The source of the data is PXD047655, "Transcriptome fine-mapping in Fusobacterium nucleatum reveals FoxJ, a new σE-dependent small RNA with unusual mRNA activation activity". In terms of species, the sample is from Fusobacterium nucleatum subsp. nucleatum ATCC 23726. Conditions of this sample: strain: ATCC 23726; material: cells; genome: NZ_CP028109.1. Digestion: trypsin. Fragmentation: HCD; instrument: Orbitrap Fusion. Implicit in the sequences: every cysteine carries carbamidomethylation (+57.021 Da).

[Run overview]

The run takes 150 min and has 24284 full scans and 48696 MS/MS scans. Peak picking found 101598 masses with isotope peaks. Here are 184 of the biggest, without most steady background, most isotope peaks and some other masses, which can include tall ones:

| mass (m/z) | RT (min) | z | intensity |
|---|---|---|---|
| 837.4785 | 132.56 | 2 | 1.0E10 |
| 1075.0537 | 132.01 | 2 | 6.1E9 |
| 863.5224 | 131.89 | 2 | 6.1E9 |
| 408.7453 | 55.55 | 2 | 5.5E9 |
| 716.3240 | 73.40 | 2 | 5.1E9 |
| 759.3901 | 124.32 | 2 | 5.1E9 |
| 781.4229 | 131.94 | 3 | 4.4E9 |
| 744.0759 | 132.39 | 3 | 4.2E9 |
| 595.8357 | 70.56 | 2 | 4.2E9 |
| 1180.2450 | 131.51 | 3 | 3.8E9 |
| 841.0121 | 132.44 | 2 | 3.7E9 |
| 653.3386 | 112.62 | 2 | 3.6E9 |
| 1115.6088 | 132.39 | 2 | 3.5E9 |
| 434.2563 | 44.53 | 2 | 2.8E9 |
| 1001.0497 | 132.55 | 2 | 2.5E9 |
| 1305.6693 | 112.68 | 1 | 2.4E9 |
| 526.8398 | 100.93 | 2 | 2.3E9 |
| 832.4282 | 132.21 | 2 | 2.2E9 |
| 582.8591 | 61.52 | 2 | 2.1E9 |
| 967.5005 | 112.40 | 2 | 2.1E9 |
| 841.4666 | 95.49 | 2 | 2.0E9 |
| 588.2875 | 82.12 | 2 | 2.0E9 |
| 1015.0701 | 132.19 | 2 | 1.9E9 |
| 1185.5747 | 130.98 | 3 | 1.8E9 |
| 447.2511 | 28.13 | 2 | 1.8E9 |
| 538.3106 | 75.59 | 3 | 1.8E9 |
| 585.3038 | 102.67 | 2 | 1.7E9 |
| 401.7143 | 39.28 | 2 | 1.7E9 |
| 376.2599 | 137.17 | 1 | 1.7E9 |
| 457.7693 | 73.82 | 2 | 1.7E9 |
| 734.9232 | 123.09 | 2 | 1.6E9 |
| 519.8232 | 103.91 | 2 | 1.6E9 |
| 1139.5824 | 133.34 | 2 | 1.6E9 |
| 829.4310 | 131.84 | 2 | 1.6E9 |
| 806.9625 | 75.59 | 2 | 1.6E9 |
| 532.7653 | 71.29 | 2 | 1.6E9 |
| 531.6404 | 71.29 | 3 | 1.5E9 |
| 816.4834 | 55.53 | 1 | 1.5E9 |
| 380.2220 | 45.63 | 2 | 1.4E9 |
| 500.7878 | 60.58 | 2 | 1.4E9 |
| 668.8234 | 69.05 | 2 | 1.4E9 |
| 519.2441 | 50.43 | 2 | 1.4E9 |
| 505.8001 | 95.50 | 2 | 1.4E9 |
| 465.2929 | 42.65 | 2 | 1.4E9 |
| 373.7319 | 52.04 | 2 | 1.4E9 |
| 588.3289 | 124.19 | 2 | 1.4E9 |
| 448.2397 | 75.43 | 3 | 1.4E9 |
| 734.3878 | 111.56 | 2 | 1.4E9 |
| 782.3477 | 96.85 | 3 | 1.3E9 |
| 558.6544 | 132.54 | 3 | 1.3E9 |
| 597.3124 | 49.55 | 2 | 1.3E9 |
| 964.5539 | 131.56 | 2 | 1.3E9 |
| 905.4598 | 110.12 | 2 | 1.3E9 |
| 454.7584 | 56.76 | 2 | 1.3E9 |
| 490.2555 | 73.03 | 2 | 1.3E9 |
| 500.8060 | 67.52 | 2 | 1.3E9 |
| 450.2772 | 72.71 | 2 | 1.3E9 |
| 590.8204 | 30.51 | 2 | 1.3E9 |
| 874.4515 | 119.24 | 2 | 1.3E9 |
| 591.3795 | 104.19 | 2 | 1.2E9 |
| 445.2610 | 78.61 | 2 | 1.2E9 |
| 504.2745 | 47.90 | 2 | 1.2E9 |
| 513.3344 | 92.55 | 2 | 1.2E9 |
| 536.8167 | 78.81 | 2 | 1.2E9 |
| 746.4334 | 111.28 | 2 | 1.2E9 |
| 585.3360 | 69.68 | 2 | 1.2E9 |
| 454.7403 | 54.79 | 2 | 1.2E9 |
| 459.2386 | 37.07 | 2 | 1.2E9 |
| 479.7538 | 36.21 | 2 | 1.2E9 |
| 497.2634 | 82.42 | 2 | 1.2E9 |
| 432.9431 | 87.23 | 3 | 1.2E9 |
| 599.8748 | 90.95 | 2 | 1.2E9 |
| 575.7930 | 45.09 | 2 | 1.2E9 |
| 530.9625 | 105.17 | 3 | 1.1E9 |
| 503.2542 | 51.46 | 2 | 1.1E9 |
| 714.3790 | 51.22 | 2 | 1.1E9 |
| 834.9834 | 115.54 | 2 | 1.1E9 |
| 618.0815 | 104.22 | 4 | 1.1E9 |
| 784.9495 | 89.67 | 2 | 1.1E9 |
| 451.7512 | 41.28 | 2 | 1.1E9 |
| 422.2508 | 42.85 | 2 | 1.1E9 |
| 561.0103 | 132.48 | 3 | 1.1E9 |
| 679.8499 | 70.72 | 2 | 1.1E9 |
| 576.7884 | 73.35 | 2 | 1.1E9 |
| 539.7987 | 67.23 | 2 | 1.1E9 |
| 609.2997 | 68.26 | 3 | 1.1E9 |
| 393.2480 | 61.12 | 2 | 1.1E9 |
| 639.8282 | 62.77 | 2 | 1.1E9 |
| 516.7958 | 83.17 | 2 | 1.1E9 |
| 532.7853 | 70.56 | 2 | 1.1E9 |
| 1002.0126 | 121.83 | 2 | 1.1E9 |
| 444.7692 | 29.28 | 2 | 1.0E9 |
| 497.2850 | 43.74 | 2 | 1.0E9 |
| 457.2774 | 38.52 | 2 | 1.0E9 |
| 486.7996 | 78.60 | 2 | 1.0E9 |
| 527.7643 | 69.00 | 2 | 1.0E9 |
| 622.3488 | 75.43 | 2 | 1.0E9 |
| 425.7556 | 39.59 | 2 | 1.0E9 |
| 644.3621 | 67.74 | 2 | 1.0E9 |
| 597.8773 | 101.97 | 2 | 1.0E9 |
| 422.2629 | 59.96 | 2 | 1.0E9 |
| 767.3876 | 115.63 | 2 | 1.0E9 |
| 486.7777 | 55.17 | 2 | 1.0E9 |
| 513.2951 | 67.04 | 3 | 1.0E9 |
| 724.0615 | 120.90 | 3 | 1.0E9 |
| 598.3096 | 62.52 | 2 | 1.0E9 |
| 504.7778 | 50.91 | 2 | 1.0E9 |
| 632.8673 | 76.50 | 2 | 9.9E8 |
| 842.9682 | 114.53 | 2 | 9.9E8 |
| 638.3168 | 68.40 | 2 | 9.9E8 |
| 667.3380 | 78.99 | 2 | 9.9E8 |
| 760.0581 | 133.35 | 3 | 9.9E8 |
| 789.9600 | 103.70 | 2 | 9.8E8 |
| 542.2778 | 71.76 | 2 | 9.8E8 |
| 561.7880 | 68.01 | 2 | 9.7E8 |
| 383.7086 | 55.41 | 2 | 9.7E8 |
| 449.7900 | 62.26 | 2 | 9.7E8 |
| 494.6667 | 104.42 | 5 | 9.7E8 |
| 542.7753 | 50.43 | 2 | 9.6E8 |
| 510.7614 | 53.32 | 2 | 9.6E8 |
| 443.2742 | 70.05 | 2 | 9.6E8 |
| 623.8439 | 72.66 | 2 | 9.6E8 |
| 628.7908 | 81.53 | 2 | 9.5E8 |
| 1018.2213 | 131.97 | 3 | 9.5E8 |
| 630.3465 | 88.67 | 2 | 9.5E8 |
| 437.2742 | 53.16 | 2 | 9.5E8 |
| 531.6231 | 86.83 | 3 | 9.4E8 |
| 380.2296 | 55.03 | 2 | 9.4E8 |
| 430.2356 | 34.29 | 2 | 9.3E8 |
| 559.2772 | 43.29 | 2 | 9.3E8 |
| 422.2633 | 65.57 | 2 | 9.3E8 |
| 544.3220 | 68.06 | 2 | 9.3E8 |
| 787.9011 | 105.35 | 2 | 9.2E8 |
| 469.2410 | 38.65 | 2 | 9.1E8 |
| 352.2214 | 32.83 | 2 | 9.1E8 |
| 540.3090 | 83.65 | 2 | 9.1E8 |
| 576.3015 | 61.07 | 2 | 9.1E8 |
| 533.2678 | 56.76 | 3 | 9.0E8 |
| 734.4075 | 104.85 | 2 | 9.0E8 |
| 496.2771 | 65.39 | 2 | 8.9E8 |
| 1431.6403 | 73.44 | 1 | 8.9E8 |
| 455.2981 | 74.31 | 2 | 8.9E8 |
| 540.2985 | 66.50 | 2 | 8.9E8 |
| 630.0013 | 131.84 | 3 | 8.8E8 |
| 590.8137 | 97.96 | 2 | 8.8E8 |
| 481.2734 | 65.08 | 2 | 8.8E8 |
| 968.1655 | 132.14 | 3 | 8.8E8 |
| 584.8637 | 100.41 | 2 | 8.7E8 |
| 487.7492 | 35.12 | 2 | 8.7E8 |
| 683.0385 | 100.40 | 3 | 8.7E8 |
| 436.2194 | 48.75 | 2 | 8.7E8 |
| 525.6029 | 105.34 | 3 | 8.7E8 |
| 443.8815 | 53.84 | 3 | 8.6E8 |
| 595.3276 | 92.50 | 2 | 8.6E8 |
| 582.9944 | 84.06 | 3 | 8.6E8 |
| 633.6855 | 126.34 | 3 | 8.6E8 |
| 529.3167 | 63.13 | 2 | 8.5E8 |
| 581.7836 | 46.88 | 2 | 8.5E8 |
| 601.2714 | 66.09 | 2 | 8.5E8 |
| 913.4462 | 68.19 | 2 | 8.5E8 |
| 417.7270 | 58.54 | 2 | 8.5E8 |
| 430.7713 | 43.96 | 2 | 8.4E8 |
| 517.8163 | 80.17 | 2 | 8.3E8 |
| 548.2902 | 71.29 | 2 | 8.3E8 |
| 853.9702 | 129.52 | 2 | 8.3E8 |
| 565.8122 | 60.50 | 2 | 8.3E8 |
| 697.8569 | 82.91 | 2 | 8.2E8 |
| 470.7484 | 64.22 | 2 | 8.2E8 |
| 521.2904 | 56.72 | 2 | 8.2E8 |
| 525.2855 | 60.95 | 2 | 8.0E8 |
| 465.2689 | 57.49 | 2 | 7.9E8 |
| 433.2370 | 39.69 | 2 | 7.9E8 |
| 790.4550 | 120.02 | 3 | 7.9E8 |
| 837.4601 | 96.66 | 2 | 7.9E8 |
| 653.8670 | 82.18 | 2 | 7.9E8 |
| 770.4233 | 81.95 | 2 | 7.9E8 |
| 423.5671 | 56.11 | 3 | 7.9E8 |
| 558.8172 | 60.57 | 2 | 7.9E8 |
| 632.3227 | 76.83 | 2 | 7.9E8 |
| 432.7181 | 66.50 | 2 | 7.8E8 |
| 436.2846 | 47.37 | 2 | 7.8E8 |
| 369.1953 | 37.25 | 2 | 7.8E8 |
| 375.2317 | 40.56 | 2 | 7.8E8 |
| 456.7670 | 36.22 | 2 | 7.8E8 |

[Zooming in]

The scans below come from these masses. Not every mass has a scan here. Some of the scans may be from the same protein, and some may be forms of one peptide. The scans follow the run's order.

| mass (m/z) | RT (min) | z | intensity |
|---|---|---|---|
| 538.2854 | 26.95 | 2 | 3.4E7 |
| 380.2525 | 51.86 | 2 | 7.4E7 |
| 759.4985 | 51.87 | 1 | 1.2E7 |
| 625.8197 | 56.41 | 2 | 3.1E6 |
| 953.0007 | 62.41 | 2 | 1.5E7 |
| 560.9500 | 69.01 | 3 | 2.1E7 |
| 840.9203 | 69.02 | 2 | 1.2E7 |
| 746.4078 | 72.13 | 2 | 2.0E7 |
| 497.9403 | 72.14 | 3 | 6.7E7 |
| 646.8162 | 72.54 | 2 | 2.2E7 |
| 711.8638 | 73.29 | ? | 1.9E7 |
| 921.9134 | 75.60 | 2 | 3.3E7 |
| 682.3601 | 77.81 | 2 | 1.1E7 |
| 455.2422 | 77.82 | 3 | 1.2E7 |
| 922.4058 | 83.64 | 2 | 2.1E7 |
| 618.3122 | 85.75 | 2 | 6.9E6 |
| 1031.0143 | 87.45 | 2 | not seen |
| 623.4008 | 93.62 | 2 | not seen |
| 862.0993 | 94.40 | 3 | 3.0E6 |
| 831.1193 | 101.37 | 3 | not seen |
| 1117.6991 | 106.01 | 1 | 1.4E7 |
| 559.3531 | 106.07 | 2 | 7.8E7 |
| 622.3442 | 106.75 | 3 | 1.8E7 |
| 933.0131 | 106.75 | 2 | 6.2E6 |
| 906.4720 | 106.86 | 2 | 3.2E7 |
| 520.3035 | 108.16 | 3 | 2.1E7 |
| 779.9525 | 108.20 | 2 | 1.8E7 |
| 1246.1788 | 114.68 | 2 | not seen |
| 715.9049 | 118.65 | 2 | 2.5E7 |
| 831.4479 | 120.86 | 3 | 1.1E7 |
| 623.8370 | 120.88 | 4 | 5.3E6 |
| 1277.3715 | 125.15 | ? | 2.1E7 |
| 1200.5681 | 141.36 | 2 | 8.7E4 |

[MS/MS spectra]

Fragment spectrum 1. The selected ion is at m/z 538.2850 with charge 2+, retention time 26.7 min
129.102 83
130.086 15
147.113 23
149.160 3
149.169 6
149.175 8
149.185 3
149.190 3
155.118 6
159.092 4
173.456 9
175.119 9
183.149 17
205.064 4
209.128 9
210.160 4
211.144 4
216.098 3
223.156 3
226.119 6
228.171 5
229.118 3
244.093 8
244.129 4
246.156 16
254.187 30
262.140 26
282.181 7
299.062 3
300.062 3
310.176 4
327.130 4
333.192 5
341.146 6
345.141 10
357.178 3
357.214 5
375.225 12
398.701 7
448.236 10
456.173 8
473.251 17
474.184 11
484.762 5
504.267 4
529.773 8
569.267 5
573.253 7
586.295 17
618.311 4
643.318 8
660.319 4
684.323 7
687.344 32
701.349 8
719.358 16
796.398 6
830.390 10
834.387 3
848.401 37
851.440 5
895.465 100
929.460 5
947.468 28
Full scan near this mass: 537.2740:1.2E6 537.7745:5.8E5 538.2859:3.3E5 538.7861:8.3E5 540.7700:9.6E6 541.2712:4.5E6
Peak labels: y1 +K 147.113 | y2 +D 262.140 | y3 +I 375.225 | y4 +E 504.267 | y5 +N 618.311 | y6 +T 719.358 | y7 +E 848.401 | y8 +V 947.468 | b2 +KV 228.171 | b3 +E 357.214 | b6 +TNE 701.349 | b8 +ID 929.460 | y1-H2O 129.102 | y1-NH3 130.086 | y2-H2O 244.129 | y7-H2O 830.390 | b2-H2O 210.160 | b2-NH3 211.144 | b6-NH3 684.323 | precursor-NH3++ 529.773 | int ETN-H2O 327.130 | int ETN 345.141 | int NEI 357.178 | int ETNE 474.184
Candidates: {"KVETNEIDK": "confident"}
Source protein: Oxidoreductase, aldo/keto reductase family protein (HMPREF0397_1947, D5RFG2)

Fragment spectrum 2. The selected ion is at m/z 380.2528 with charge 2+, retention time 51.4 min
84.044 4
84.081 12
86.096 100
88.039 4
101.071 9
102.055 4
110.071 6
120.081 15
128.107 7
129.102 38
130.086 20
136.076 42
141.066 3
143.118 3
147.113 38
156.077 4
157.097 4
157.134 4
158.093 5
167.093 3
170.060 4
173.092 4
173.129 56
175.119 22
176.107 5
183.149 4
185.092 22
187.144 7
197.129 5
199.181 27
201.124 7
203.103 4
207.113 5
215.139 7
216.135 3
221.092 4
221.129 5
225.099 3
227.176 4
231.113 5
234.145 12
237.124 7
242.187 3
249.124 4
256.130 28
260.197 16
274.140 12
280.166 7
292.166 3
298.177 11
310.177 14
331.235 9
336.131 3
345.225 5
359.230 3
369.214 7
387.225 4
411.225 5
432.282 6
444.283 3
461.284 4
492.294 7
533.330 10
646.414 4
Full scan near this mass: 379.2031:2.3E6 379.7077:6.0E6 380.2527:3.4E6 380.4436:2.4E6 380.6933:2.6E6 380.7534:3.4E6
Peak labels: y1 +K 147.113 | y2 +L 260.197 | y3 +A 331.235 | y4 +T 432.282 | y5 +T 533.330 | y6 +L 646.414 | b2 +IL 227.176 | y1-H2O 129.102 | y1-NH3 130.086 | y2-H2O 242.187 | a2 199.181 | int TTA-H2O 256.130 | int TTA 274.140 | int LTTA 387.225 | imm. K-NH3 84.081 | imm. L/I 86.096
Candidates: {"ILTTALK": "confident"}
Source protein: Oxidoreductase, aldo/keto reductase family protein (HMPREF0397_1947, D5RFG2)

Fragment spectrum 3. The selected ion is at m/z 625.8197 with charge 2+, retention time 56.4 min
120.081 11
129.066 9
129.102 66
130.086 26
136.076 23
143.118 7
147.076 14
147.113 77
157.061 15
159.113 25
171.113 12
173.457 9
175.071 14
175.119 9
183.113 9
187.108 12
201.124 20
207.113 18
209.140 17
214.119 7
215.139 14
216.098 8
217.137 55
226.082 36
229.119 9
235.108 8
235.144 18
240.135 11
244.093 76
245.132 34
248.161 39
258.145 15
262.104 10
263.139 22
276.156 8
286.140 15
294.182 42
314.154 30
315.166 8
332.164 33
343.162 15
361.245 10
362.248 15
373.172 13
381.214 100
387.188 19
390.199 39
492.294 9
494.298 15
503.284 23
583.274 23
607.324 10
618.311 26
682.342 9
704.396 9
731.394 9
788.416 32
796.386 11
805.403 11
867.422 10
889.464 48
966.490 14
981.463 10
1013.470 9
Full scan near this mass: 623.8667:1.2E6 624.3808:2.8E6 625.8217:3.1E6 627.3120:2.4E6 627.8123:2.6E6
Peak labels: y1 +K 147.113 | y2 +T 248.161 | y5 +GYD 583.274 | y6 +V 682.342 | y7 +N 796.386 | y8 +A 867.422 | y9 +N 981.463 | b2 +IG 171.113 | y1-H2O 129.102 | y1-NH3 130.086 | a2 143.118 | imm. Y 136.076
Candidates: {"IGVNANVGYDTK": "probable"}
Source protein: Autotransporter beta-domain protein (HMPREF0397_0488, D5RBA3)
Looks chimeric with: SSSVTGIDINEK (2+, m/z 625.32): b2 175.071 | b3 262.104 | y2 276.156 | y3 390.199 | y4 503.284 | y5 618.311 | y6 731.394 | y7 788.416 | y8 889.464

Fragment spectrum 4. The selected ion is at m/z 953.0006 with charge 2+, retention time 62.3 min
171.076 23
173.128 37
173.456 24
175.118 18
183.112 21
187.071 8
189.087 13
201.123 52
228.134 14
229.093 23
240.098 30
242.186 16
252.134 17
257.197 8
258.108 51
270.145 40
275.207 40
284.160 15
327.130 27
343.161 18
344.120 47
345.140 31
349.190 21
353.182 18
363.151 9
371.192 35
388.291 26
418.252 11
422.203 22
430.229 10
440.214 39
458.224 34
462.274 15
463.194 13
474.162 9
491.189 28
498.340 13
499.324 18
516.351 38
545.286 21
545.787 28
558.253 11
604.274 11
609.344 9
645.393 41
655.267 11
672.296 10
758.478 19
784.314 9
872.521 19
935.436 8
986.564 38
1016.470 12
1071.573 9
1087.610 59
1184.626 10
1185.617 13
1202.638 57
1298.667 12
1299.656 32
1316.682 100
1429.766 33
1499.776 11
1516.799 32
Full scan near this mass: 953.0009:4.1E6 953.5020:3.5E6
Peak labels: y2 +KK 275.207 | y3 +L 388.291 | y4 +Q 516.351 | y5 +E 645.393 | y6 +L 758.478 | y7 +N 872.521 | y8 +N 986.564 | y9 +T 1087.610 | y10 +D 1202.638 | y11 +N 1316.682 | y12 +L 1429.766 | y13 +S 1516.799 | b2 +IS 201.123 | y2-H2O 257.197 | y4-H2O 498.340 | y4-NH3 499.324 | y10-H2O 1184.626 | y10-NH3 1185.617 | y11-H2O 1298.667 | y11-NH3 1299.656 | y13-NH3 1499.776 | b2-H2O 183.112 | b3-H2O 270.145 | b4-H2O 371.192 | b5-H2O 458.224 | a2 173.128 | int ST-H2O 171.076 | int ST 189.087 | int LN 228.134 | int NN 229.093 | int EQ-H2O 240.098 | int LK 242.186 | int EQ 258.108 | int LND 343.161 | int SSTS 363.151
Candidates: {"ISSTSLNDTNNLEQLKK": "confident"}
Source protein: Oxidoreductase, aldo/keto reductase family protein (HMPREF0397_1947, D5RFG2)

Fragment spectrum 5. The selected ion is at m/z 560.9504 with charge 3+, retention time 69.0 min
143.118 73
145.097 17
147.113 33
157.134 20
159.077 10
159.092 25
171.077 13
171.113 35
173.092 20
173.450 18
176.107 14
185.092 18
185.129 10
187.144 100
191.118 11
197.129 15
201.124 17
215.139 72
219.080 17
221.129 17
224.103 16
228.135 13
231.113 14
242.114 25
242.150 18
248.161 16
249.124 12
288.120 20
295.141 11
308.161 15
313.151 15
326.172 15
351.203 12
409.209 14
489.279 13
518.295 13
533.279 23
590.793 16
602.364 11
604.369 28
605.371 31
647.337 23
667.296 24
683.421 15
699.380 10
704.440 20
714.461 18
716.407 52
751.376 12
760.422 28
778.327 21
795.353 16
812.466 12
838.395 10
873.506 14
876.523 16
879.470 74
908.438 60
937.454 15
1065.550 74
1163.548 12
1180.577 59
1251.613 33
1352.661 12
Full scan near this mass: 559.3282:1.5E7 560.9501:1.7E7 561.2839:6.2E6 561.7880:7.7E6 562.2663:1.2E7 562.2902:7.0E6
Peak labels: y1 +K 147.113 | y4 +RGE 489.279 | y5 +L 602.364 | y6 +N 716.407 | y7 +Y 879.470 | y8 +W 1065.550 | y8++ 533.279 | y9 +D 1180.577 | y9++ 590.793 | y10 +A 1251.613 | y11 +T 1352.661 | b2 +VA 171.113 | b3 +G 228.135 | y6-NH3 699.380 | y9-NH3 1163.548 | a2 143.118 | int TAD 288.120 | imm. W 159.092
Candidates: {"VAGTTADWYNLRGEK": "confident"}
Source protein: Autotransporter beta-domain protein (HMPREF0397_0488, D5RBA3)

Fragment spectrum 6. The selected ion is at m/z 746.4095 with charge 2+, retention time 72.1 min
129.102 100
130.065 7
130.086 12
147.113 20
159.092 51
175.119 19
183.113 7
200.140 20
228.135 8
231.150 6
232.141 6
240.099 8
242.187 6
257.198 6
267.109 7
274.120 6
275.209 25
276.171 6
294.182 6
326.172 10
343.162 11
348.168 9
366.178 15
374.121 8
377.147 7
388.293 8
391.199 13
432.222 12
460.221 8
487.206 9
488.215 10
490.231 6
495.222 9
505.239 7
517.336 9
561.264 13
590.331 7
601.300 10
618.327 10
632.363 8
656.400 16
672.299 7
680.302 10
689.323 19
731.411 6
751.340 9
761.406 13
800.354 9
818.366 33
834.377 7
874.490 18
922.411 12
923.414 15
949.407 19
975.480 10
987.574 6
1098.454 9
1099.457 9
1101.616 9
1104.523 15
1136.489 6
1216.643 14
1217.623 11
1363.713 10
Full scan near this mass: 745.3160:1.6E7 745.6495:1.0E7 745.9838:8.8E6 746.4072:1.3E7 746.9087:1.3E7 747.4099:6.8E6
Peak labels: y1 +K 147.113 | y2 +K 275.209 | y3 +I 388.293 | y4 +E 517.336 | y5 +D 632.363 | y6 +E 761.406 | y7 +I 874.490 | y8 +L 987.574 | y9 +N 1101.616 | y10 +D 1216.643 | y11 +F 1363.713 | b2 +KF 276.171 | b3 +D 391.199 | b4 +N 505.239 | b5 +L 618.327 | b6 +I 731.411 | b8 +ED 975.480 | b9 +E 1104.523 | y1-H2O 129.102 | y1-NH3 130.086 | y2-H2O 257.198 | b4-NH3 488.215 | b5-NH3 601.300 | a5 590.331 | int DNL 343.162 | int EDE 374.121 | int FDN 377.147 | int IEDE 487.206 | int FDNL 490.231
Candidates: {"KFDNLIEDEIKK": "confident"}
Source protein: Oxidoreductase, aldo/keto reductase family protein (HMPREF0397_1947, D5RFG2)
Looks chimeric with: EVHEGQATMDWMEQEQER (3+, m/z 744.98): y1 175.119 | b3 366.178 | y3 432.222 | b4 495.222 | y4 561.264 | b6 680.302 | y5 689.323 | b7 751.340 | y6 818.366 | y7 949.407 | b10 1098.454

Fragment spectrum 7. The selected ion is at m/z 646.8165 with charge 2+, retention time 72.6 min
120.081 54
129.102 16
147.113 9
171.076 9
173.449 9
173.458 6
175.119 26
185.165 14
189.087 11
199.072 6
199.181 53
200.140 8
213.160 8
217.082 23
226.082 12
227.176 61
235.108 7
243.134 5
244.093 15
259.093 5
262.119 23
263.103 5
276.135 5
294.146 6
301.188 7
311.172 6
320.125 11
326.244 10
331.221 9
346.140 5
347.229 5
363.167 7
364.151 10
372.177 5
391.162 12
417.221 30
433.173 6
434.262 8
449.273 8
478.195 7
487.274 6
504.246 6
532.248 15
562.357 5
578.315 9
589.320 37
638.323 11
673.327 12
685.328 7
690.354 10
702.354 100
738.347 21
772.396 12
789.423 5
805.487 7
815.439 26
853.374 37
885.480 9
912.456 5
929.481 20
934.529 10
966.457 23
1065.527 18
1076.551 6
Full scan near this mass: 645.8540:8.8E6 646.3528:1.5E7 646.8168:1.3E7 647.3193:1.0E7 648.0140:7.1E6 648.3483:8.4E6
Peak labels: y1 +R 175.119 | y3 +NQ 417.221 | y4 +D 532.248 | y6 +GL 702.354 | y7 +I 815.439 | y8 +N 929.481 | y9 +F 1076.551 | b2 +TD 217.082 | b3 +F 364.151 | b4 +N 478.195 | y6-NH3 685.328 | y8-NH3 912.456 | b2-H2O 199.072 | b3-H2O 346.140 | a2 189.087 | imm. F 120.081
Candidates: {"TDFNIGLDNQR": "confident"}
Source protein: Autotransporter beta-domain protein (HMPREF0397_0488, D5RBA3)

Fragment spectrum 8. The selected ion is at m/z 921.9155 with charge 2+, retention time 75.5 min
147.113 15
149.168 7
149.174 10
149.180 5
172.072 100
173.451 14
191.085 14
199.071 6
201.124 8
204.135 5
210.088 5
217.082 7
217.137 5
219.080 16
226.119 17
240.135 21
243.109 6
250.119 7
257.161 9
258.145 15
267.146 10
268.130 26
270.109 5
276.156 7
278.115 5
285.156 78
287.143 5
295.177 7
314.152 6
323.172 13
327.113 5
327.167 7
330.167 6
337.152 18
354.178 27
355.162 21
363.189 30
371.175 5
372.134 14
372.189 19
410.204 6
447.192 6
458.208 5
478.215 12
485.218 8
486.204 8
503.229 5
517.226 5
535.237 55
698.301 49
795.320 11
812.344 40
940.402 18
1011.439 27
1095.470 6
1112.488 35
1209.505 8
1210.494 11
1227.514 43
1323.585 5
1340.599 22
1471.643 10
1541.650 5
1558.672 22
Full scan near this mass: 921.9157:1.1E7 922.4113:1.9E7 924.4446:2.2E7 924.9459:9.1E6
Peak labels: y1 +K 147.113 | y2 +E 276.156 | y3 +S 363.189 | y4 +D 478.215 | y5 +G 535.237 | y6 +Y 698.301 | y7 +N 812.344 | y8 +Q 940.402 | y9 +A 1011.439 | y10 +T 1112.488 | y11 +D 1227.514 | y12 +L 1340.599 | y13 +M 1471.643 | y14 +S 1558.672 | b2 +NG 172.072 | b3 +I 285.156 | b4 +S 372.189 | b5 +M 503.229 | y2-H2O 258.145 | y5-H2O 517.226 | y7-NH3 795.320 | y10-NH3 1095.470 | y11-H2O 1209.505 | y11-NH3 1210.494 | y14-NH3 1541.650 | b3-H2O 267.146 | b3-NH3 268.130 | b4-H2O 354.178 | b4-NH3 355.162 | b5-H2O 485.218 | b5-NH3 486.204 | a3 257.161 | int SM-CO 191.085 | int DT-H2O 199.071 | int IS 201.124 | int DT 217.082 | int SM 219.080 | int QN 243.109 | int NY-CO 250.119 | int NY 278.115 | int LDT 330.167 | int SMLD 447.192
Candidates: {"NGISMLDTAQNYGDSEK": "confident"}
Source protein: Oxidoreductase, aldo/keto reductase family protein (HMPREF0397_1947, D5RFG2)

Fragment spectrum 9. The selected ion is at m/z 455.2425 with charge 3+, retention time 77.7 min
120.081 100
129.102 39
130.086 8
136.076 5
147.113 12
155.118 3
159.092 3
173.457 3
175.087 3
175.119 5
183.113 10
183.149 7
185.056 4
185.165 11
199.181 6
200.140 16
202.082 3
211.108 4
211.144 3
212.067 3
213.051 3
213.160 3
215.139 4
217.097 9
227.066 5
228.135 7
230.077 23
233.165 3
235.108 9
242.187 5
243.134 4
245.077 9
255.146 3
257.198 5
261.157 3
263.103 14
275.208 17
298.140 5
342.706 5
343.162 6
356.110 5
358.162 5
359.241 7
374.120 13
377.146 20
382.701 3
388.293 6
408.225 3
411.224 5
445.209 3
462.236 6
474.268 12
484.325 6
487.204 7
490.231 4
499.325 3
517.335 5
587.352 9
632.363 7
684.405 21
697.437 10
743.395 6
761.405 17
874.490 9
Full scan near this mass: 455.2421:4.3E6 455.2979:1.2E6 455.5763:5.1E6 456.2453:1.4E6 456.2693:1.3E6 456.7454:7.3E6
Against scan 6, this peptide measures about 128.10 Da lighter. The peaks in common include that scan's y1, y2, y3, y4, y5, y6 and y7. Moved by the same mass: scan 6's b3 to 263.103 (b2 here), b4 to 377.146 (b3 here), b5 to 490.231 (b4 here).
Peak labels: y1 +K 147.113 | y2 +K 275.208 | y3 +I 388.293 | y4 +E 517.335 | y5 +D 632.363 | y6 +E 761.405 | y7 +I 874.490 | b2 +FD 263.103 | b3 +N 377.146 | b4 +L 490.231 | y1-H2O 129.102 | y1-NH3 130.086 | y2-H2O 257.198 | y4-H2O 499.325 | y6-H2O 743.395 | a2 235.108 | a4 462.236 | int NL-CO 200.140 | int DN-CO 202.082 | int IE-CO 215.139 | int ED-H2O 227.066 | int NL 228.135 | int DN 230.077 | int IK 242.187 | int IE 243.134 | int ED 245.077 | int DNL 343.162 | int EDE-H2O 356.110 | int IED 358.162 | int EDE 374.120 | int IEDE 487.204 | imm. F 120.081
Candidates: {"FDNLIEDEIKK": "confident"}
Source protein: Oxidoreductase, aldo/keto reductase family protein (HMPREF0397_1947, D5RFG2)

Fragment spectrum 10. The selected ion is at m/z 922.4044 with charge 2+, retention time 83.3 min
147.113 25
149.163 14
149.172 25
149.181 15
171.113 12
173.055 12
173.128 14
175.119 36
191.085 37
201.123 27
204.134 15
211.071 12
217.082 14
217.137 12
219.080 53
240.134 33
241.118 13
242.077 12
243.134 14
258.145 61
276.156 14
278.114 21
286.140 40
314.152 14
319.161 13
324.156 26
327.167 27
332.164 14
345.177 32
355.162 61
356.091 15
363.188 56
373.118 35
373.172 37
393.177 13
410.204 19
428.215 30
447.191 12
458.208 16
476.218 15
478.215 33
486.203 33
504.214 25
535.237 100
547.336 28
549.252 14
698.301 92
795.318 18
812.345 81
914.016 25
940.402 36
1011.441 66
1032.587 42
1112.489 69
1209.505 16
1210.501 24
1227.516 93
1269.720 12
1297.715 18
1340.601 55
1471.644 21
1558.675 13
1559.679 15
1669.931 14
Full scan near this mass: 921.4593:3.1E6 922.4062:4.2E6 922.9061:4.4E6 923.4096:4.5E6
Against scan 8, the neutral mass is about 0.98 Da heavier. The peaks in common include that scan's y7, y8, y9, y10, y11, y12, y13 and y14. Shifted by that mass: that scan's b2 to 173.055, b3 to 286.140, b4 to 373.172, b5 to 504.214.
Peak labels: y1 +K 147.113 | y2 +E 276.156 | y3 +S 363.188 | y4 +D 478.215 | y5 +G 535.237 | y6 +Y 698.301 | y7 +N 812.345 | y8 +Q 940.402 | y9 +A 1011.441 | y10 +T 1112.489 | y11 +D 1227.516 | y12 +L 1340.601 | y13 +M 1471.644 | y14 +S 1558.675 | b2 +N[+0.9840]G 173.055 | b3 +I 286.140 | b4 +S 373.172 | b5 +M 504.214 | y3-H2O 345.177 | y7-NH3 795.318 | y11-H2O 1209.505 | b4-H2O 355.162 | b5-H2O 486.203 | a3 258.145 | a5 476.218 | int GI 171.113 | int IS-CO 173.128 | int SM-CO 191.085 | int IS 201.123 | int DT 217.082 | int SM 219.080 | int NY 278.114 | int ISM-H2O 314.152 | int ISM 332.164 | int SMLD 447.191 | y11-H2O 13C 1210.501 | y14 13C 1559.679
Candidates: {"N[+0.9840]GISMLDTAQNYGDSEK": "confident"}
Source protein: Oxidoreductase, aldo/keto reductase family protein (HMPREF0397_1947, D5RFG2)

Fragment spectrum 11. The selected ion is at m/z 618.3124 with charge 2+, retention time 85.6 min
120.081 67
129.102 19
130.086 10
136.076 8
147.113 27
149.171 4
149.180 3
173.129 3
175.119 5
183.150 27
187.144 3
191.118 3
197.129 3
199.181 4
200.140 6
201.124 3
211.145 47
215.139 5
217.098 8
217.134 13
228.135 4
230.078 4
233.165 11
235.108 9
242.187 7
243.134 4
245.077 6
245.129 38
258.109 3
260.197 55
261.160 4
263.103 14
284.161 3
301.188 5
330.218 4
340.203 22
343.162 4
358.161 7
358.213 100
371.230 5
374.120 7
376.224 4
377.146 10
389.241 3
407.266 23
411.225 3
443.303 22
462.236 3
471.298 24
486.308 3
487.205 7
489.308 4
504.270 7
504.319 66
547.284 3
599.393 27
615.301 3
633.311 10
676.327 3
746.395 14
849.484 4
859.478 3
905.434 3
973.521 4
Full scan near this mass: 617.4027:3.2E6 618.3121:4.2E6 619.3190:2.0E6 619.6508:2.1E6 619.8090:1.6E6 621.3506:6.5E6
Relative to scan 9, this peptide measures about 128.10 Da lighter. Recurring here: scan 9's b2, b3 and y1. Shifted by that mass: that scan's y3 to 260.197 (y2 here), y4 to 389.241 (y3 here), y5 to 504.270 (y4 here), y6 to 633.311 (y5 here), y7 to 746.395 (y6 here).
Peak labels: y1 +K 147.113 | y2 +I 260.197 | y3 +E 389.241 | y4 +D 504.270 | y5 +E 633.311 | y6 +I 746.395 | y7 +L 859.478 | y8 +N 973.521 | b2 +FD 263.103 | b3 +N 377.146 | y1-H2O 129.102 | y1-NH3 130.086 | y2-H2O 242.187 | y3-H2O 371.230 | y5-H2O 615.301 | a2 235.108 | int DNL 343.162 | int IED 358.161 | int EDE 374.120 | int IEDE 487.205 | imm. F 120.081
Candidates: {"FDNLIEDEIK": "confident"}
Source protein: Oxidoreductase, aldo/keto reductase family protein (HMPREF0397_1947, D5RFG2)

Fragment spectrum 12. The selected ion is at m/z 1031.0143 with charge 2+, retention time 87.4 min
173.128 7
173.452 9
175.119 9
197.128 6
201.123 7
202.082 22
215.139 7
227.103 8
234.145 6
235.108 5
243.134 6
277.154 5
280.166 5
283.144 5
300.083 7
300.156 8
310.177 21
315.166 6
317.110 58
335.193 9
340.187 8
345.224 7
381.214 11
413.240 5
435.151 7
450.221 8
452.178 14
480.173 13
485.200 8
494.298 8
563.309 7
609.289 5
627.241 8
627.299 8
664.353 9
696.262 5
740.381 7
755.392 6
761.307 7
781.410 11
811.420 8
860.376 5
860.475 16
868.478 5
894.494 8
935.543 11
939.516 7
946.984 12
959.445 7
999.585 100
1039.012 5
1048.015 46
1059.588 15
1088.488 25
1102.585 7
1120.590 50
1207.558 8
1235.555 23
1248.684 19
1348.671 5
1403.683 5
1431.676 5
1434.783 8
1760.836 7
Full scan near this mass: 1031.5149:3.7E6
Peak labels: y2 +YK 310.177 | y3 +A 381.214 | y4 +L 494.298 | y7 +GTE 781.410 | y8 +I 894.494 | y10 +PE 1120.590 | y11 +K 1248.684 | y13 +SV 1434.783 | b2 +SN 202.082 | b3 +D 317.110 | b4 +Y 480.173 | b5 +F 627.241 | y10-H2O 1102.585 | b3-NH3 300.083 | b6-H2O 696.262 | a4 452.178 | int EIG 300.156 | int PEI 340.187 | int PEIGTE 627.299
Candidates: {"SNDYFSVKPEIGTELAYK": "confident"}
Source protein: Autotransporter beta-domain protein (HMPREF0397_0488, D5RBA3)

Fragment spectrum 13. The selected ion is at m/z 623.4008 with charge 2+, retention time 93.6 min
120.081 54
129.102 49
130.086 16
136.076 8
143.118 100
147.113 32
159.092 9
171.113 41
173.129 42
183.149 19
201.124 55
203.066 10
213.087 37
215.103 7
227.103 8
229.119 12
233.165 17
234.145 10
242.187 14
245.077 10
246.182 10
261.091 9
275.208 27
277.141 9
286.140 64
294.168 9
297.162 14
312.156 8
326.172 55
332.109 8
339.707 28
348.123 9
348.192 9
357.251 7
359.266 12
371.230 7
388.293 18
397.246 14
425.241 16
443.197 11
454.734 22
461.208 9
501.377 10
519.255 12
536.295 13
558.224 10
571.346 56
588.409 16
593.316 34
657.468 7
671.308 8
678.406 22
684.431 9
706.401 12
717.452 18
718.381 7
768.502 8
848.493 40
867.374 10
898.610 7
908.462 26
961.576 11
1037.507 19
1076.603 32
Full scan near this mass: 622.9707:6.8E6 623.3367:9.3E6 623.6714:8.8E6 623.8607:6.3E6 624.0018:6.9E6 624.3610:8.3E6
Peak labels: y1 +K 147.113 | y2 +K 275.208 | y3 +L 388.293 | y4 +L 501.377 | y6 +GV 657.468 | y8 +LQ 898.610 | b2 +SI 201.124 | b3 +F 348.192 | y1-H2O 129.102 | y1-NH3 130.086 | y7-NH3 768.502 | a2 173.129 | imm. F 120.081
Candidates: {"SIFLQGVLLKK": "confident"}
Source protein: Oxidoreductase, aldo/keto reductase family protein (HMPREF0397_1947, D5RFG2)
Looks chimeric with: HRIEGISDEFIPDLVK (3+, m/z 623.34): y2 246.182 | b2 294.168 | y3 359.266 | b4 536.295 | y5 571.346 | b5 593.316 | y6 684.431 | b6 706.401 | b8 908.462 | b9 1037.507

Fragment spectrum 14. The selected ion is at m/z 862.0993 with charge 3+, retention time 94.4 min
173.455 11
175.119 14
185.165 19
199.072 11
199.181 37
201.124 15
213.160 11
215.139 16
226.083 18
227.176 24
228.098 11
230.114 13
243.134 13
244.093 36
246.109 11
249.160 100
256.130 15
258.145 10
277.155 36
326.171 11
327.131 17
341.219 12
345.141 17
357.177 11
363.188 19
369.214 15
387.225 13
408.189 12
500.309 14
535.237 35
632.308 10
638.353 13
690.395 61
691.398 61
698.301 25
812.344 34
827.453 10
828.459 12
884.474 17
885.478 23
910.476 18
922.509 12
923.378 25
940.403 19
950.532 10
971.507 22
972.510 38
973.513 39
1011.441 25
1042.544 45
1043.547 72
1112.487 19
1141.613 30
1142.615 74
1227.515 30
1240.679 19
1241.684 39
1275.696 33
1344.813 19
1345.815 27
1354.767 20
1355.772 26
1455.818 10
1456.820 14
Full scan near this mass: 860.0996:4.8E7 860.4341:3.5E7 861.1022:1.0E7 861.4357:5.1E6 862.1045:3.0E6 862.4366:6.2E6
Relative to scan 10, this peptide measures about 740.48 Da heavier. Recurring here: that scan's y3, y5, y6, y7, y8, y9, y10 and y11.
Peak labels: y3 +SEK 363.188 | y5 +GD 535.237 | y6 +Y 698.301 | y7 +N 812.344 | y8 +Q 940.403 | y9 +A 1011.441 | y10 +T 1112.487 | y11 +D 1227.515 | b2 +IL 227.176 | b5 +TTA 500.309 | y2-H2O 258.145 | y8-NH3 923.378 | a2 199.181 | int LTTA 387.225
Candidates: {"ILTTALKN[+0.9840]GISMLDTAQNYGDSEK": "likely"}
Source protein: Oxidoreductase, aldo/keto reductase family protein (HMPREF0397_1947, D5RFG2), if the peptide is right

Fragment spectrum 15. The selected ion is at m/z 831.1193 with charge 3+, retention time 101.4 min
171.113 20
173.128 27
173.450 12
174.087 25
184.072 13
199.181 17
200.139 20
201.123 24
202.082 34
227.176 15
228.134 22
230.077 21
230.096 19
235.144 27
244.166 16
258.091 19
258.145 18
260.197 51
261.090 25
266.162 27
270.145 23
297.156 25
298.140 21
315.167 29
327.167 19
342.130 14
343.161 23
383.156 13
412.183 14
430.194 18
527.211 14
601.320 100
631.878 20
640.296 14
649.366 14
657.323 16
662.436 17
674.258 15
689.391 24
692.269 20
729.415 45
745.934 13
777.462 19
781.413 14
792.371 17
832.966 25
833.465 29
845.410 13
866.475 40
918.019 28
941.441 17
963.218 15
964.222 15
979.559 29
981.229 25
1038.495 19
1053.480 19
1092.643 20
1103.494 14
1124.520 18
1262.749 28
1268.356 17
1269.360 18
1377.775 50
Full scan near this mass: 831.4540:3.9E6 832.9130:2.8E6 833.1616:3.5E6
Peak labels: y2 +LK 260.197 | y5 +PED 601.320 | y6 +K 729.415 | y7 +H 866.475 | y8 +L 979.559 | y9 +L 1092.643 | y11 +GL 1262.749 | y11++ 631.878 | y12 +D 1377.775 | y12++ 689.391 | y13++ +L 745.934 | y15++ +SS 832.966 | y17++ +GI 918.019 | b2 +NS 202.082 | b3 +L 315.167 | b4 +D 430.194 | b6 +NL 657.323 | b2-H2O 184.072 | b3-H2O 297.156 | b3-NH3 298.140 | b4-H2O 412.183 | b5-NH3 527.211 | b6-NH3 640.296 | a2 174.087 | int LG 171.113 | int SL-CO 173.128 | int LL-CO 199.181 | int NL-CO 200.139 | int SL 201.123 | int LL 227.176 | int NL 228.134 | int DN 230.077 | int GIS 258.145 | int HK 266.162 | int PED 342.130 | int LDN 343.161 | y15++ 13C 833.465
Candidates: {"NSLDNLGISSLDGLLLHKPEDLK": "confident"}
Source protein: Oxidoreductase, aldo/keto reductase family protein (HMPREF0397_1947, D5RFG2)

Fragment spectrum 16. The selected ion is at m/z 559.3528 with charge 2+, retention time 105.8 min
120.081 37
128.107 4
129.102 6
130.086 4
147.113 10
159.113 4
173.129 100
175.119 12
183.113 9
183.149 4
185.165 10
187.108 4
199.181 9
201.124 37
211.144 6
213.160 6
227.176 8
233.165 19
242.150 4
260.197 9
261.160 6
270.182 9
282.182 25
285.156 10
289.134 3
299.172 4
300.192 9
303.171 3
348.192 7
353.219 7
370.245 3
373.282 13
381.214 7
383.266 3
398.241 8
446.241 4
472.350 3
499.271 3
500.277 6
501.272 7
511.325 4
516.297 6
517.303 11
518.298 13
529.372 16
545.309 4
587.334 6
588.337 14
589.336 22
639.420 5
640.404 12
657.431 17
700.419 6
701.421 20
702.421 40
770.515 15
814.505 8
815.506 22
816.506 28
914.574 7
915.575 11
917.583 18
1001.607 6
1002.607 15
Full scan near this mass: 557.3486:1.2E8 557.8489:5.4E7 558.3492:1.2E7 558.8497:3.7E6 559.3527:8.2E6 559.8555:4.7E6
Relative to scan 13, this peptide measures about 128.10 Da lighter. The peaks in common include scan 13's b2, b3 and y1. Shifted by that mass: scan 13's y3 to 260.197 (y2 here), y4 to 373.282 (y3 here), y6 to 529.372 (y5 here), y8 to 770.515 (y7 here).
Peak labels: y1 +K 147.113 | y2 +L 260.197 | y3 +L 373.282 | y4 +V 472.350 | y5 +G 529.372 | y6 +Q 657.431 | y7 +L 770.515 | y8 +F 917.583 | b2 +SI 201.124 | b3 +F 348.192 | b5 +LQ 589.336 | y1-H2O 129.102 | y1-NH3 130.086 | y6-NH3 640.404 | b2-H2O 183.113 | a2 173.129 | int VL-CO 185.165 | int LL-CO 199.181 | int VL 213.160 | int LL 227.176 | int IF-CO 233.165 | int LQ 242.150 | int IF 261.160 | int GVL 270.182 | int QGV 285.156 | int LQG 299.172 | int GVLL 383.266 | int LQGV 398.241 | int FLQG 446.241 | imm. F 120.081
Candidates: {"SIFLQGVLLK": "confident"}
Source protein: Oxidoreductase, aldo/keto reductase family protein (HMPREF0397_1947, D5RFG2)

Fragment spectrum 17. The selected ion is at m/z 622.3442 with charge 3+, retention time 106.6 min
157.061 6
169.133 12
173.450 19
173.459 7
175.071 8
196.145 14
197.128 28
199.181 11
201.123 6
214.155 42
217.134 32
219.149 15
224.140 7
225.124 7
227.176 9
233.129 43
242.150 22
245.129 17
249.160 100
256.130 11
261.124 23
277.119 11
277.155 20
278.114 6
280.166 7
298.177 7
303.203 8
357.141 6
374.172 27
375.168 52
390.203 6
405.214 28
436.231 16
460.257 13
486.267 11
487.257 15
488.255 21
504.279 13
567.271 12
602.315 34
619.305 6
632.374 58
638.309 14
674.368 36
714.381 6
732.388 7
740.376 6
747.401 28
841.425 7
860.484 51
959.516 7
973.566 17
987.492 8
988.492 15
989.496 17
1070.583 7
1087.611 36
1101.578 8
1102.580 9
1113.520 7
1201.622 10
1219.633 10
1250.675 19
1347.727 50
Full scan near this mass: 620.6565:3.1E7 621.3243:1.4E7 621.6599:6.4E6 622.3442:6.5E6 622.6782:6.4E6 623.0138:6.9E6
Peak labels: y5 632.374 | y6 +D 747.401 | y7 +L 860.484 | y8 +I 973.566 | y9 +N 1087.611 | y10 +Y 1250.675 | y11 +P 1347.727 | y11++ 674.368 | b2 +YI 277.155 | b3 +Q 405.214 | y9-NH3 1070.583 | a2 249.160 | int PYN 375.168 | int LDTR 486.267 | int YNIL 504.279
Candidates: {"YIQIPYNILDTRLDK": "confident"}
Source protein: Oxidoreductase, aldo/keto reductase family protein (HMPREF0397_1947, D5RFG2)

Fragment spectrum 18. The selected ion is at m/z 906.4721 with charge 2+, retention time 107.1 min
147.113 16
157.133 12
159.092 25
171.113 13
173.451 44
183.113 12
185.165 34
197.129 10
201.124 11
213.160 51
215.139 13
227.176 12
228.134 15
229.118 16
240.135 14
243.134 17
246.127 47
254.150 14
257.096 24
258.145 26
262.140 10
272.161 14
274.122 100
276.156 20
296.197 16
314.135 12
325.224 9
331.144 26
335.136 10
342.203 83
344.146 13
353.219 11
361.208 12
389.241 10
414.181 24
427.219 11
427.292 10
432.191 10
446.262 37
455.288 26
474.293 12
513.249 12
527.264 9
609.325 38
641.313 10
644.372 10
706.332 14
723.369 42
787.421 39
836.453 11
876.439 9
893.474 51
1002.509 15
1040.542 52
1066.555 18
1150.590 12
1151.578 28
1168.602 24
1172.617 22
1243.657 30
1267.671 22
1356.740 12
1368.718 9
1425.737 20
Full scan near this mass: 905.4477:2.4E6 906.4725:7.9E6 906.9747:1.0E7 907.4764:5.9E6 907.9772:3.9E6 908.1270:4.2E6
Peak labels: y1 +K 147.113 | y2 +E 276.156 | y3 +I 389.241 | y4 +G 446.262 | y5 +Y 609.325 | y6 +N 723.369 | y7 +L 836.453 | y8 +G 893.474 | y9 +F 1040.542 | y10 +Q 1168.602 | y11 +V 1267.671 | y12 +T 1368.718 | y13 +G 1425.737 | b2 +LC 274.122 | y2-H2O 258.145 | y8-NH3 876.439 | y10-H2O 1150.590 | y10-NH3 1151.578 | b5-H2O 527.264 | a2 246.127 | int LG 171.113 | int TV-H2O 183.113 | int TV 201.124 | int IE-CO 215.139 | int VQ 228.134 | int IE 243.134 | int LGT-H2O 254.150 | int LGT 272.161 | int CLG 331.144 | int NYG 335.136 | int CLGT 432.191
Candidates: {"LCLGTVQFGLNYGIEK": "confident"}
Source protein: Oxidoreductase, aldo/keto reductase family protein (HMPREF0397_1947, D5RFG2)

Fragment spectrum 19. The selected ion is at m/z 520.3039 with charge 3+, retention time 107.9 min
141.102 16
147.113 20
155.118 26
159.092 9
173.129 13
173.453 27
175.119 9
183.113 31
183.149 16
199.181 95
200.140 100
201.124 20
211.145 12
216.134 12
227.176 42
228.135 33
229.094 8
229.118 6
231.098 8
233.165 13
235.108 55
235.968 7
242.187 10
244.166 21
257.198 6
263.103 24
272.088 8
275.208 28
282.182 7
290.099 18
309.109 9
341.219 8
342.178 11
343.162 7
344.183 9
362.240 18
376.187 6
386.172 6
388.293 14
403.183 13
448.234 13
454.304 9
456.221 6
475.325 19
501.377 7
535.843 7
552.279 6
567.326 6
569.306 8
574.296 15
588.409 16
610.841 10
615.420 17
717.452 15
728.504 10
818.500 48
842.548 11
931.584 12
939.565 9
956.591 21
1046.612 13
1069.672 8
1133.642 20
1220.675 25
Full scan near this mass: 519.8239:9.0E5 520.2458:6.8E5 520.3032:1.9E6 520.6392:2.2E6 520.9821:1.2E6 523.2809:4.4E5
Peak labels: y1 +K 147.113 | y2 +K 275.208 | y3 +L 388.293 | y4 +I 501.377 | y5 +N 615.420 | y6 +L 728.504 | y7 +N 842.548 | y8 +N 956.591 | y9 +L 1069.672 | b2 +NI 228.135 | b3 +D 343.162 | y2-H2O 257.198 | y8-NH3 939.565 | a2 200.140 | int LNI 341.219 | int LNN 342.178 | int IDF 376.187 | int LNIL 454.304 | int NNLN 456.221
Candidates: {"NIDFLNNLNILKK": "confident"}
Source protein: Oxidoreductase, aldo/keto reductase family protein (HMPREF0397_1947, D5RFG2)

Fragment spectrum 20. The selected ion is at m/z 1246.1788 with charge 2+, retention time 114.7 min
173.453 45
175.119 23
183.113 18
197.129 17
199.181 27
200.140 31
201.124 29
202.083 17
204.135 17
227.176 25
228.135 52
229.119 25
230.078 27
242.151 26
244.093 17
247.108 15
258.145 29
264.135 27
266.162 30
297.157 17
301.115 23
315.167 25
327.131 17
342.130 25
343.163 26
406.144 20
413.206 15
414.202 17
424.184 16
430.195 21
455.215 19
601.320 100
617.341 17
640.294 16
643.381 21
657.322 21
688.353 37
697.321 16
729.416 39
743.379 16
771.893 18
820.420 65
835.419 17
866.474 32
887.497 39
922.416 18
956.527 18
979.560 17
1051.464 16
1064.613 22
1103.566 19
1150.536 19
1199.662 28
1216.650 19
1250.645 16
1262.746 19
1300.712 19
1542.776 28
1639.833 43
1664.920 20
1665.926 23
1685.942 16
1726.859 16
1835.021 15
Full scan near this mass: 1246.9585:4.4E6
Same neutral mass as scan 15, in a different charge state, but 13 min later. Recurring here: scan 15's b3, b4, b6, y5, y6, y7, y8 and y11.
Peak labels: y5 601.320 | y6 +K 729.416 | y7 +H 866.474 | y8 +L 979.560 | y11 +GLL 1262.746 | y15 1664.920 | y17 +GI 1835.021 | b2 +NS 202.083 | b3 +L 315.167 | b4 +D 430.195 | b6 +NL 657.322 | b3-H2O 297.157 | b6-NH3 640.294 | b7-NH3 697.321 | int GIS 258.145 | int PED 342.130 | int LDN 343.163 | int PEDL 455.215 | y15 13C 1665.926
Candidates: {"NSLDNLGISSLDGLLLHKPEDLK": "probable"}
Source protein: Oxidoreductase, aldo/keto reductase family protein (HMPREF0397_1947, D5RFG2)

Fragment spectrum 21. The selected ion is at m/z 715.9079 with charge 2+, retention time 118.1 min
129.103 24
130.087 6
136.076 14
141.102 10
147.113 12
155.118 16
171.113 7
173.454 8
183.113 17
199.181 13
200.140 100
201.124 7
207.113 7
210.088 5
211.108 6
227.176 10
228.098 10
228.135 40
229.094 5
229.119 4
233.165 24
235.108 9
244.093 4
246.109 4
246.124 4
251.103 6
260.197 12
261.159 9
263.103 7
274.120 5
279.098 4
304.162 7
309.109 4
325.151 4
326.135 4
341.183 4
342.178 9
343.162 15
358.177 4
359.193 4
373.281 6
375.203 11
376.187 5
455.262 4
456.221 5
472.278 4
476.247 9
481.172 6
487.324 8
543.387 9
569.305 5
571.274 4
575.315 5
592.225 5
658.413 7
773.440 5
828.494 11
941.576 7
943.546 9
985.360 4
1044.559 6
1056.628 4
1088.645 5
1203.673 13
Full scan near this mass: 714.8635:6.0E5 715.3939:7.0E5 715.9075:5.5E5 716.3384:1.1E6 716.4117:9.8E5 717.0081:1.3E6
Against scan 19, this peptide measures about 128.09 Da lighter. Shared peaks include that scan's b2, b3 and y1. Shifted by that mass: that scan's y3 to 260.197 (y2 here), y4 to 373.281 (y3 here), y5 to 487.324 (y4 here), y8 to 828.494 (y7 here), y9 to 941.576 (y8 here).
Peak labels: y1 +K 147.113 | y2 +L 260.197 | y3 +I 373.281 | y4 +N 487.324 | y7 +NNL 828.494 | y8 +L 941.576 | y9 +F 1088.645 | y10 +D 1203.673 | b2 +NI 228.135 | b3 +D 343.162 | y1-H2O 129.103 | y1-NH3 130.087 | b2-NH3 211.108 | b3-H2O 325.151 | b3-NH3 326.135 | a2 200.140 | int IL-CO 199.181 | int ID-CO 201.124 | int IL 227.176 | int NN 229.094 | int ID 229.119 | int FL-CO 233.165 | int DF-CO 235.108 | int FL 261.159 | int DF 263.103 | int LNN 342.178 | int FLN 375.203 | int IDF 376.187 | int LNNL 455.262 | int NNLN 456.221
Candidates: {"NIDFLNNLNILK": "confident"}
Source protein: Oxidoreductase, aldo/keto reductase family protein (HMPREF0397_1947, D5RFG2)

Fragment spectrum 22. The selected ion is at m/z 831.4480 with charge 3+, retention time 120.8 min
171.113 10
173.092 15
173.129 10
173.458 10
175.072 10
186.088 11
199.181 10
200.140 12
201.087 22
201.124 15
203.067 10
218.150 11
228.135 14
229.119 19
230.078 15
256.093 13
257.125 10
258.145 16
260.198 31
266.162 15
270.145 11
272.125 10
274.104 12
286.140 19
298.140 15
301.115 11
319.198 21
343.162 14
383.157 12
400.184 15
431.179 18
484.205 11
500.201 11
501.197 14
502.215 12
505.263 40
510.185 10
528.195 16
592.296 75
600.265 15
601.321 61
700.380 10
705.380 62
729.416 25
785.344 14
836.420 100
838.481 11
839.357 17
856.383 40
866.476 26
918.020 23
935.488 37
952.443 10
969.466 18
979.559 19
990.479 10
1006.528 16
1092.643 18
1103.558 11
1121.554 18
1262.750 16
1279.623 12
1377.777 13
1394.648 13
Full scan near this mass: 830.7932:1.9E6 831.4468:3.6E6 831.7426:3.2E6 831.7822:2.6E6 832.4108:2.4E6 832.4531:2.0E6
Relative to scan 20, this peptide measures about 0.98 Da heavier. Recurring here: that scan's y5, y6, y7, y8 and y11. Moved by the same mass: scan 20's b2 to 203.067, b4 to 431.179.
Peak labels: y2 +LK 260.198 | y5 +PED 601.321 | y6 +K 729.416 | y7 +H 866.476 | y8 +L 979.559 | y9 +L 1092.643 | y11 +GL 1262.750 | y12 +D 1377.777 | y17++ 918.020 | b2 +N[+0.9840]S 203.067 | b4 +LD 431.179 | b3-H2O 298.140 | b5-NH3 528.195 | a2 175.072 | int GIS 258.145 | int LDG 286.140 | int LDN 343.162 | int DNLG 400.184
Candidates: {"N[+0.9840]SLDNLGISSLDGLLLHKPEDLK": "probable"}
Source protein: Oxidoreductase, aldo/keto reductase family protein (HMPREF0397_1947, D5RFG2)

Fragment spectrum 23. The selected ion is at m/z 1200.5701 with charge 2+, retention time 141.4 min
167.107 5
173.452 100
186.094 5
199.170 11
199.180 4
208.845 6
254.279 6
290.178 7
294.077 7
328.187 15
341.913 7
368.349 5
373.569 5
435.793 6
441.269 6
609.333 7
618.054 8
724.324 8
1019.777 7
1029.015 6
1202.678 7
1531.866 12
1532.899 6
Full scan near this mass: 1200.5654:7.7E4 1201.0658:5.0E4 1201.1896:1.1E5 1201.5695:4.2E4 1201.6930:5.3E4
Peak labels: no ion series assigned
Candidates: no peptide assigned

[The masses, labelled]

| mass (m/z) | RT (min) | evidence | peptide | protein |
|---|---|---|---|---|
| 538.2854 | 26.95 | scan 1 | KVETNEIDK | Oxidoreductase, aldo/keto reductase family protein (D5RFG2) |
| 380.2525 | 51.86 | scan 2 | ILTTALK | Oxidoreductase, aldo/keto reductase family protein (D5RFG2) |
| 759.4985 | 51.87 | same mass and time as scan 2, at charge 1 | ILTTALK | Oxidoreductase, aldo/keto reductase family protein (D5RFG2) |
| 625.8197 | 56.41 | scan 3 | IGVNANVGYDTK | Autotransporter beta-domain protein (D5RBA3) |
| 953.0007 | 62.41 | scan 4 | ISSTSLNDTNNLEQLKK | Oxidoreductase, aldo/keto reductase family protein (D5RFG2) |
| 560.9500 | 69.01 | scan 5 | VAGTTADWYNLRGEK | Autotransporter beta-domain protein (D5RBA3) |
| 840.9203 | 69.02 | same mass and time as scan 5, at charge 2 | VAGTTADWYNLRGEK | Autotransporter beta-domain protein (D5RBA3) |
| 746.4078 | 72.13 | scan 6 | KFDNLIEDEIKK | Oxidoreductase, aldo/keto reductase family protein (D5RFG2) |
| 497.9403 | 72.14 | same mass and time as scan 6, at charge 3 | KFDNLIEDEIKK | Oxidoreductase, aldo/keto reductase family protein (D5RFG2) |
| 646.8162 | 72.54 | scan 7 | TDFNIGLDNQR | Autotransporter beta-domain protein (D5RBA3) |
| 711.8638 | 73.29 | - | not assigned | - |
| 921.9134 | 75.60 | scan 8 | NGISMLDTAQNYGDSEK | Oxidoreductase, aldo/keto reductase family protein (D5RFG2) |
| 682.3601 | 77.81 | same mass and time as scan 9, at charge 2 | FDNLIEDEIKK | Oxidoreductase, aldo/keto reductase family protein (D5RFG2) |
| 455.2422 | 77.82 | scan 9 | FDNLIEDEIKK | Oxidoreductase, aldo/keto reductase family protein (D5RFG2) |
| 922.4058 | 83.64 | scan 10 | N[+0.9840]GISMLDTAQNYGDSEK | Oxidoreductase, aldo/keto reductase family protein (D5RFG2) |
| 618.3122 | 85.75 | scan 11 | FDNLIEDEIK | Oxidoreductase, aldo/keto reductase family protein (D5RFG2) |
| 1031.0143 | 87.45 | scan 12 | SNDYFSVKPEIGTELAYK | Autotransporter beta-domain protein (D5RBA3) |
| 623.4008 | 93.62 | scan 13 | SIFLQGVLLKK | Oxidoreductase, aldo/keto reductase family protein (D5RFG2) |
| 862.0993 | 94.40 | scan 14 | ILTTALKN[+0.9840]GISMLDTAQNYGDSEK (uncertain) | Oxidoreductase, aldo/keto reductase family protein (D5RFG2), if the peptide is right |
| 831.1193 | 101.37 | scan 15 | NSLDNLGISSLDGLLLHKPEDLK | Oxidoreductase, aldo/keto reductase family protein (D5RFG2) |
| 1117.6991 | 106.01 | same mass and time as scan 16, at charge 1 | SIFLQGVLLK | Oxidoreductase, aldo/keto reductase family protein (D5RFG2) |
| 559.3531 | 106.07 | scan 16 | SIFLQGVLLK | Oxidoreductase, aldo/keto reductase family protein (D5RFG2) |
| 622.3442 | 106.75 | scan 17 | YIQIPYNILDTRLDK | Oxidoreductase, aldo/keto reductase family protein (D5RFG2) |
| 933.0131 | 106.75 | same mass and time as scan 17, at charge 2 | YIQIPYNILDTRLDK | Oxidoreductase, aldo/keto reductase family protein (D5RFG2) |
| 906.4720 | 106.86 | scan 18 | LCLGTVQFGLNYGIEK | Oxidoreductase, aldo/keto reductase family protein (D5RFG2) |
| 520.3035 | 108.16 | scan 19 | NIDFLNNLNILKK | Oxidoreductase, aldo/keto reductase family protein (D5RFG2) |
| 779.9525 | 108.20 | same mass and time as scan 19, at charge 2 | NIDFLNNLNILKK | Oxidoreductase, aldo/keto reductase family protein (D5RFG2) |
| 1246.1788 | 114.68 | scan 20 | NSLDNLGISSLDGLLLHKPEDLK | Oxidoreductase, aldo/keto reductase family protein (D5RFG2) |
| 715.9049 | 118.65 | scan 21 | NIDFLNNLNILK | Oxidoreductase, aldo/keto reductase family protein (D5RFG2) |
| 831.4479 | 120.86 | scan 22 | N[+0.9840]SLDNLGISSLDGLLLHKPEDLK | Oxidoreductase, aldo/keto reductase family protein (D5RFG2) |
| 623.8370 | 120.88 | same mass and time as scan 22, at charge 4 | N[+0.9840]SLDNLGISSLDGLLLHKPEDLK | Oxidoreductase, aldo/keto reductase family protein (D5RFG2) |
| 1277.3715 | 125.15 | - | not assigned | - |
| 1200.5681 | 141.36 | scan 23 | not assigned | - |

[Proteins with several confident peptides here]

- Scans 1, 2, 4, 6, 8, 9, 10, 11, 13, 15, 16, 17, 18, 19, 20, 21 and 22: 14 peptides of Oxidoreductase, aldo/keto reductase family protein (HMPREF0397_1947, D5RFG2). These scans cover residues 3-18, 20-52, 69-85, 89-124, 152-166, 184-194 and 207-218 of its 290 residues. Scan 14 may belong here too.
- Scans 3, 5, 7 and 12: 4 peptides of Autotransporter beta-domain protein (HMPREF0397_0488, D5RBA3). These scans cover residues 2014-2031, 2063-2077 and 2086-2108 of its 2122 residues.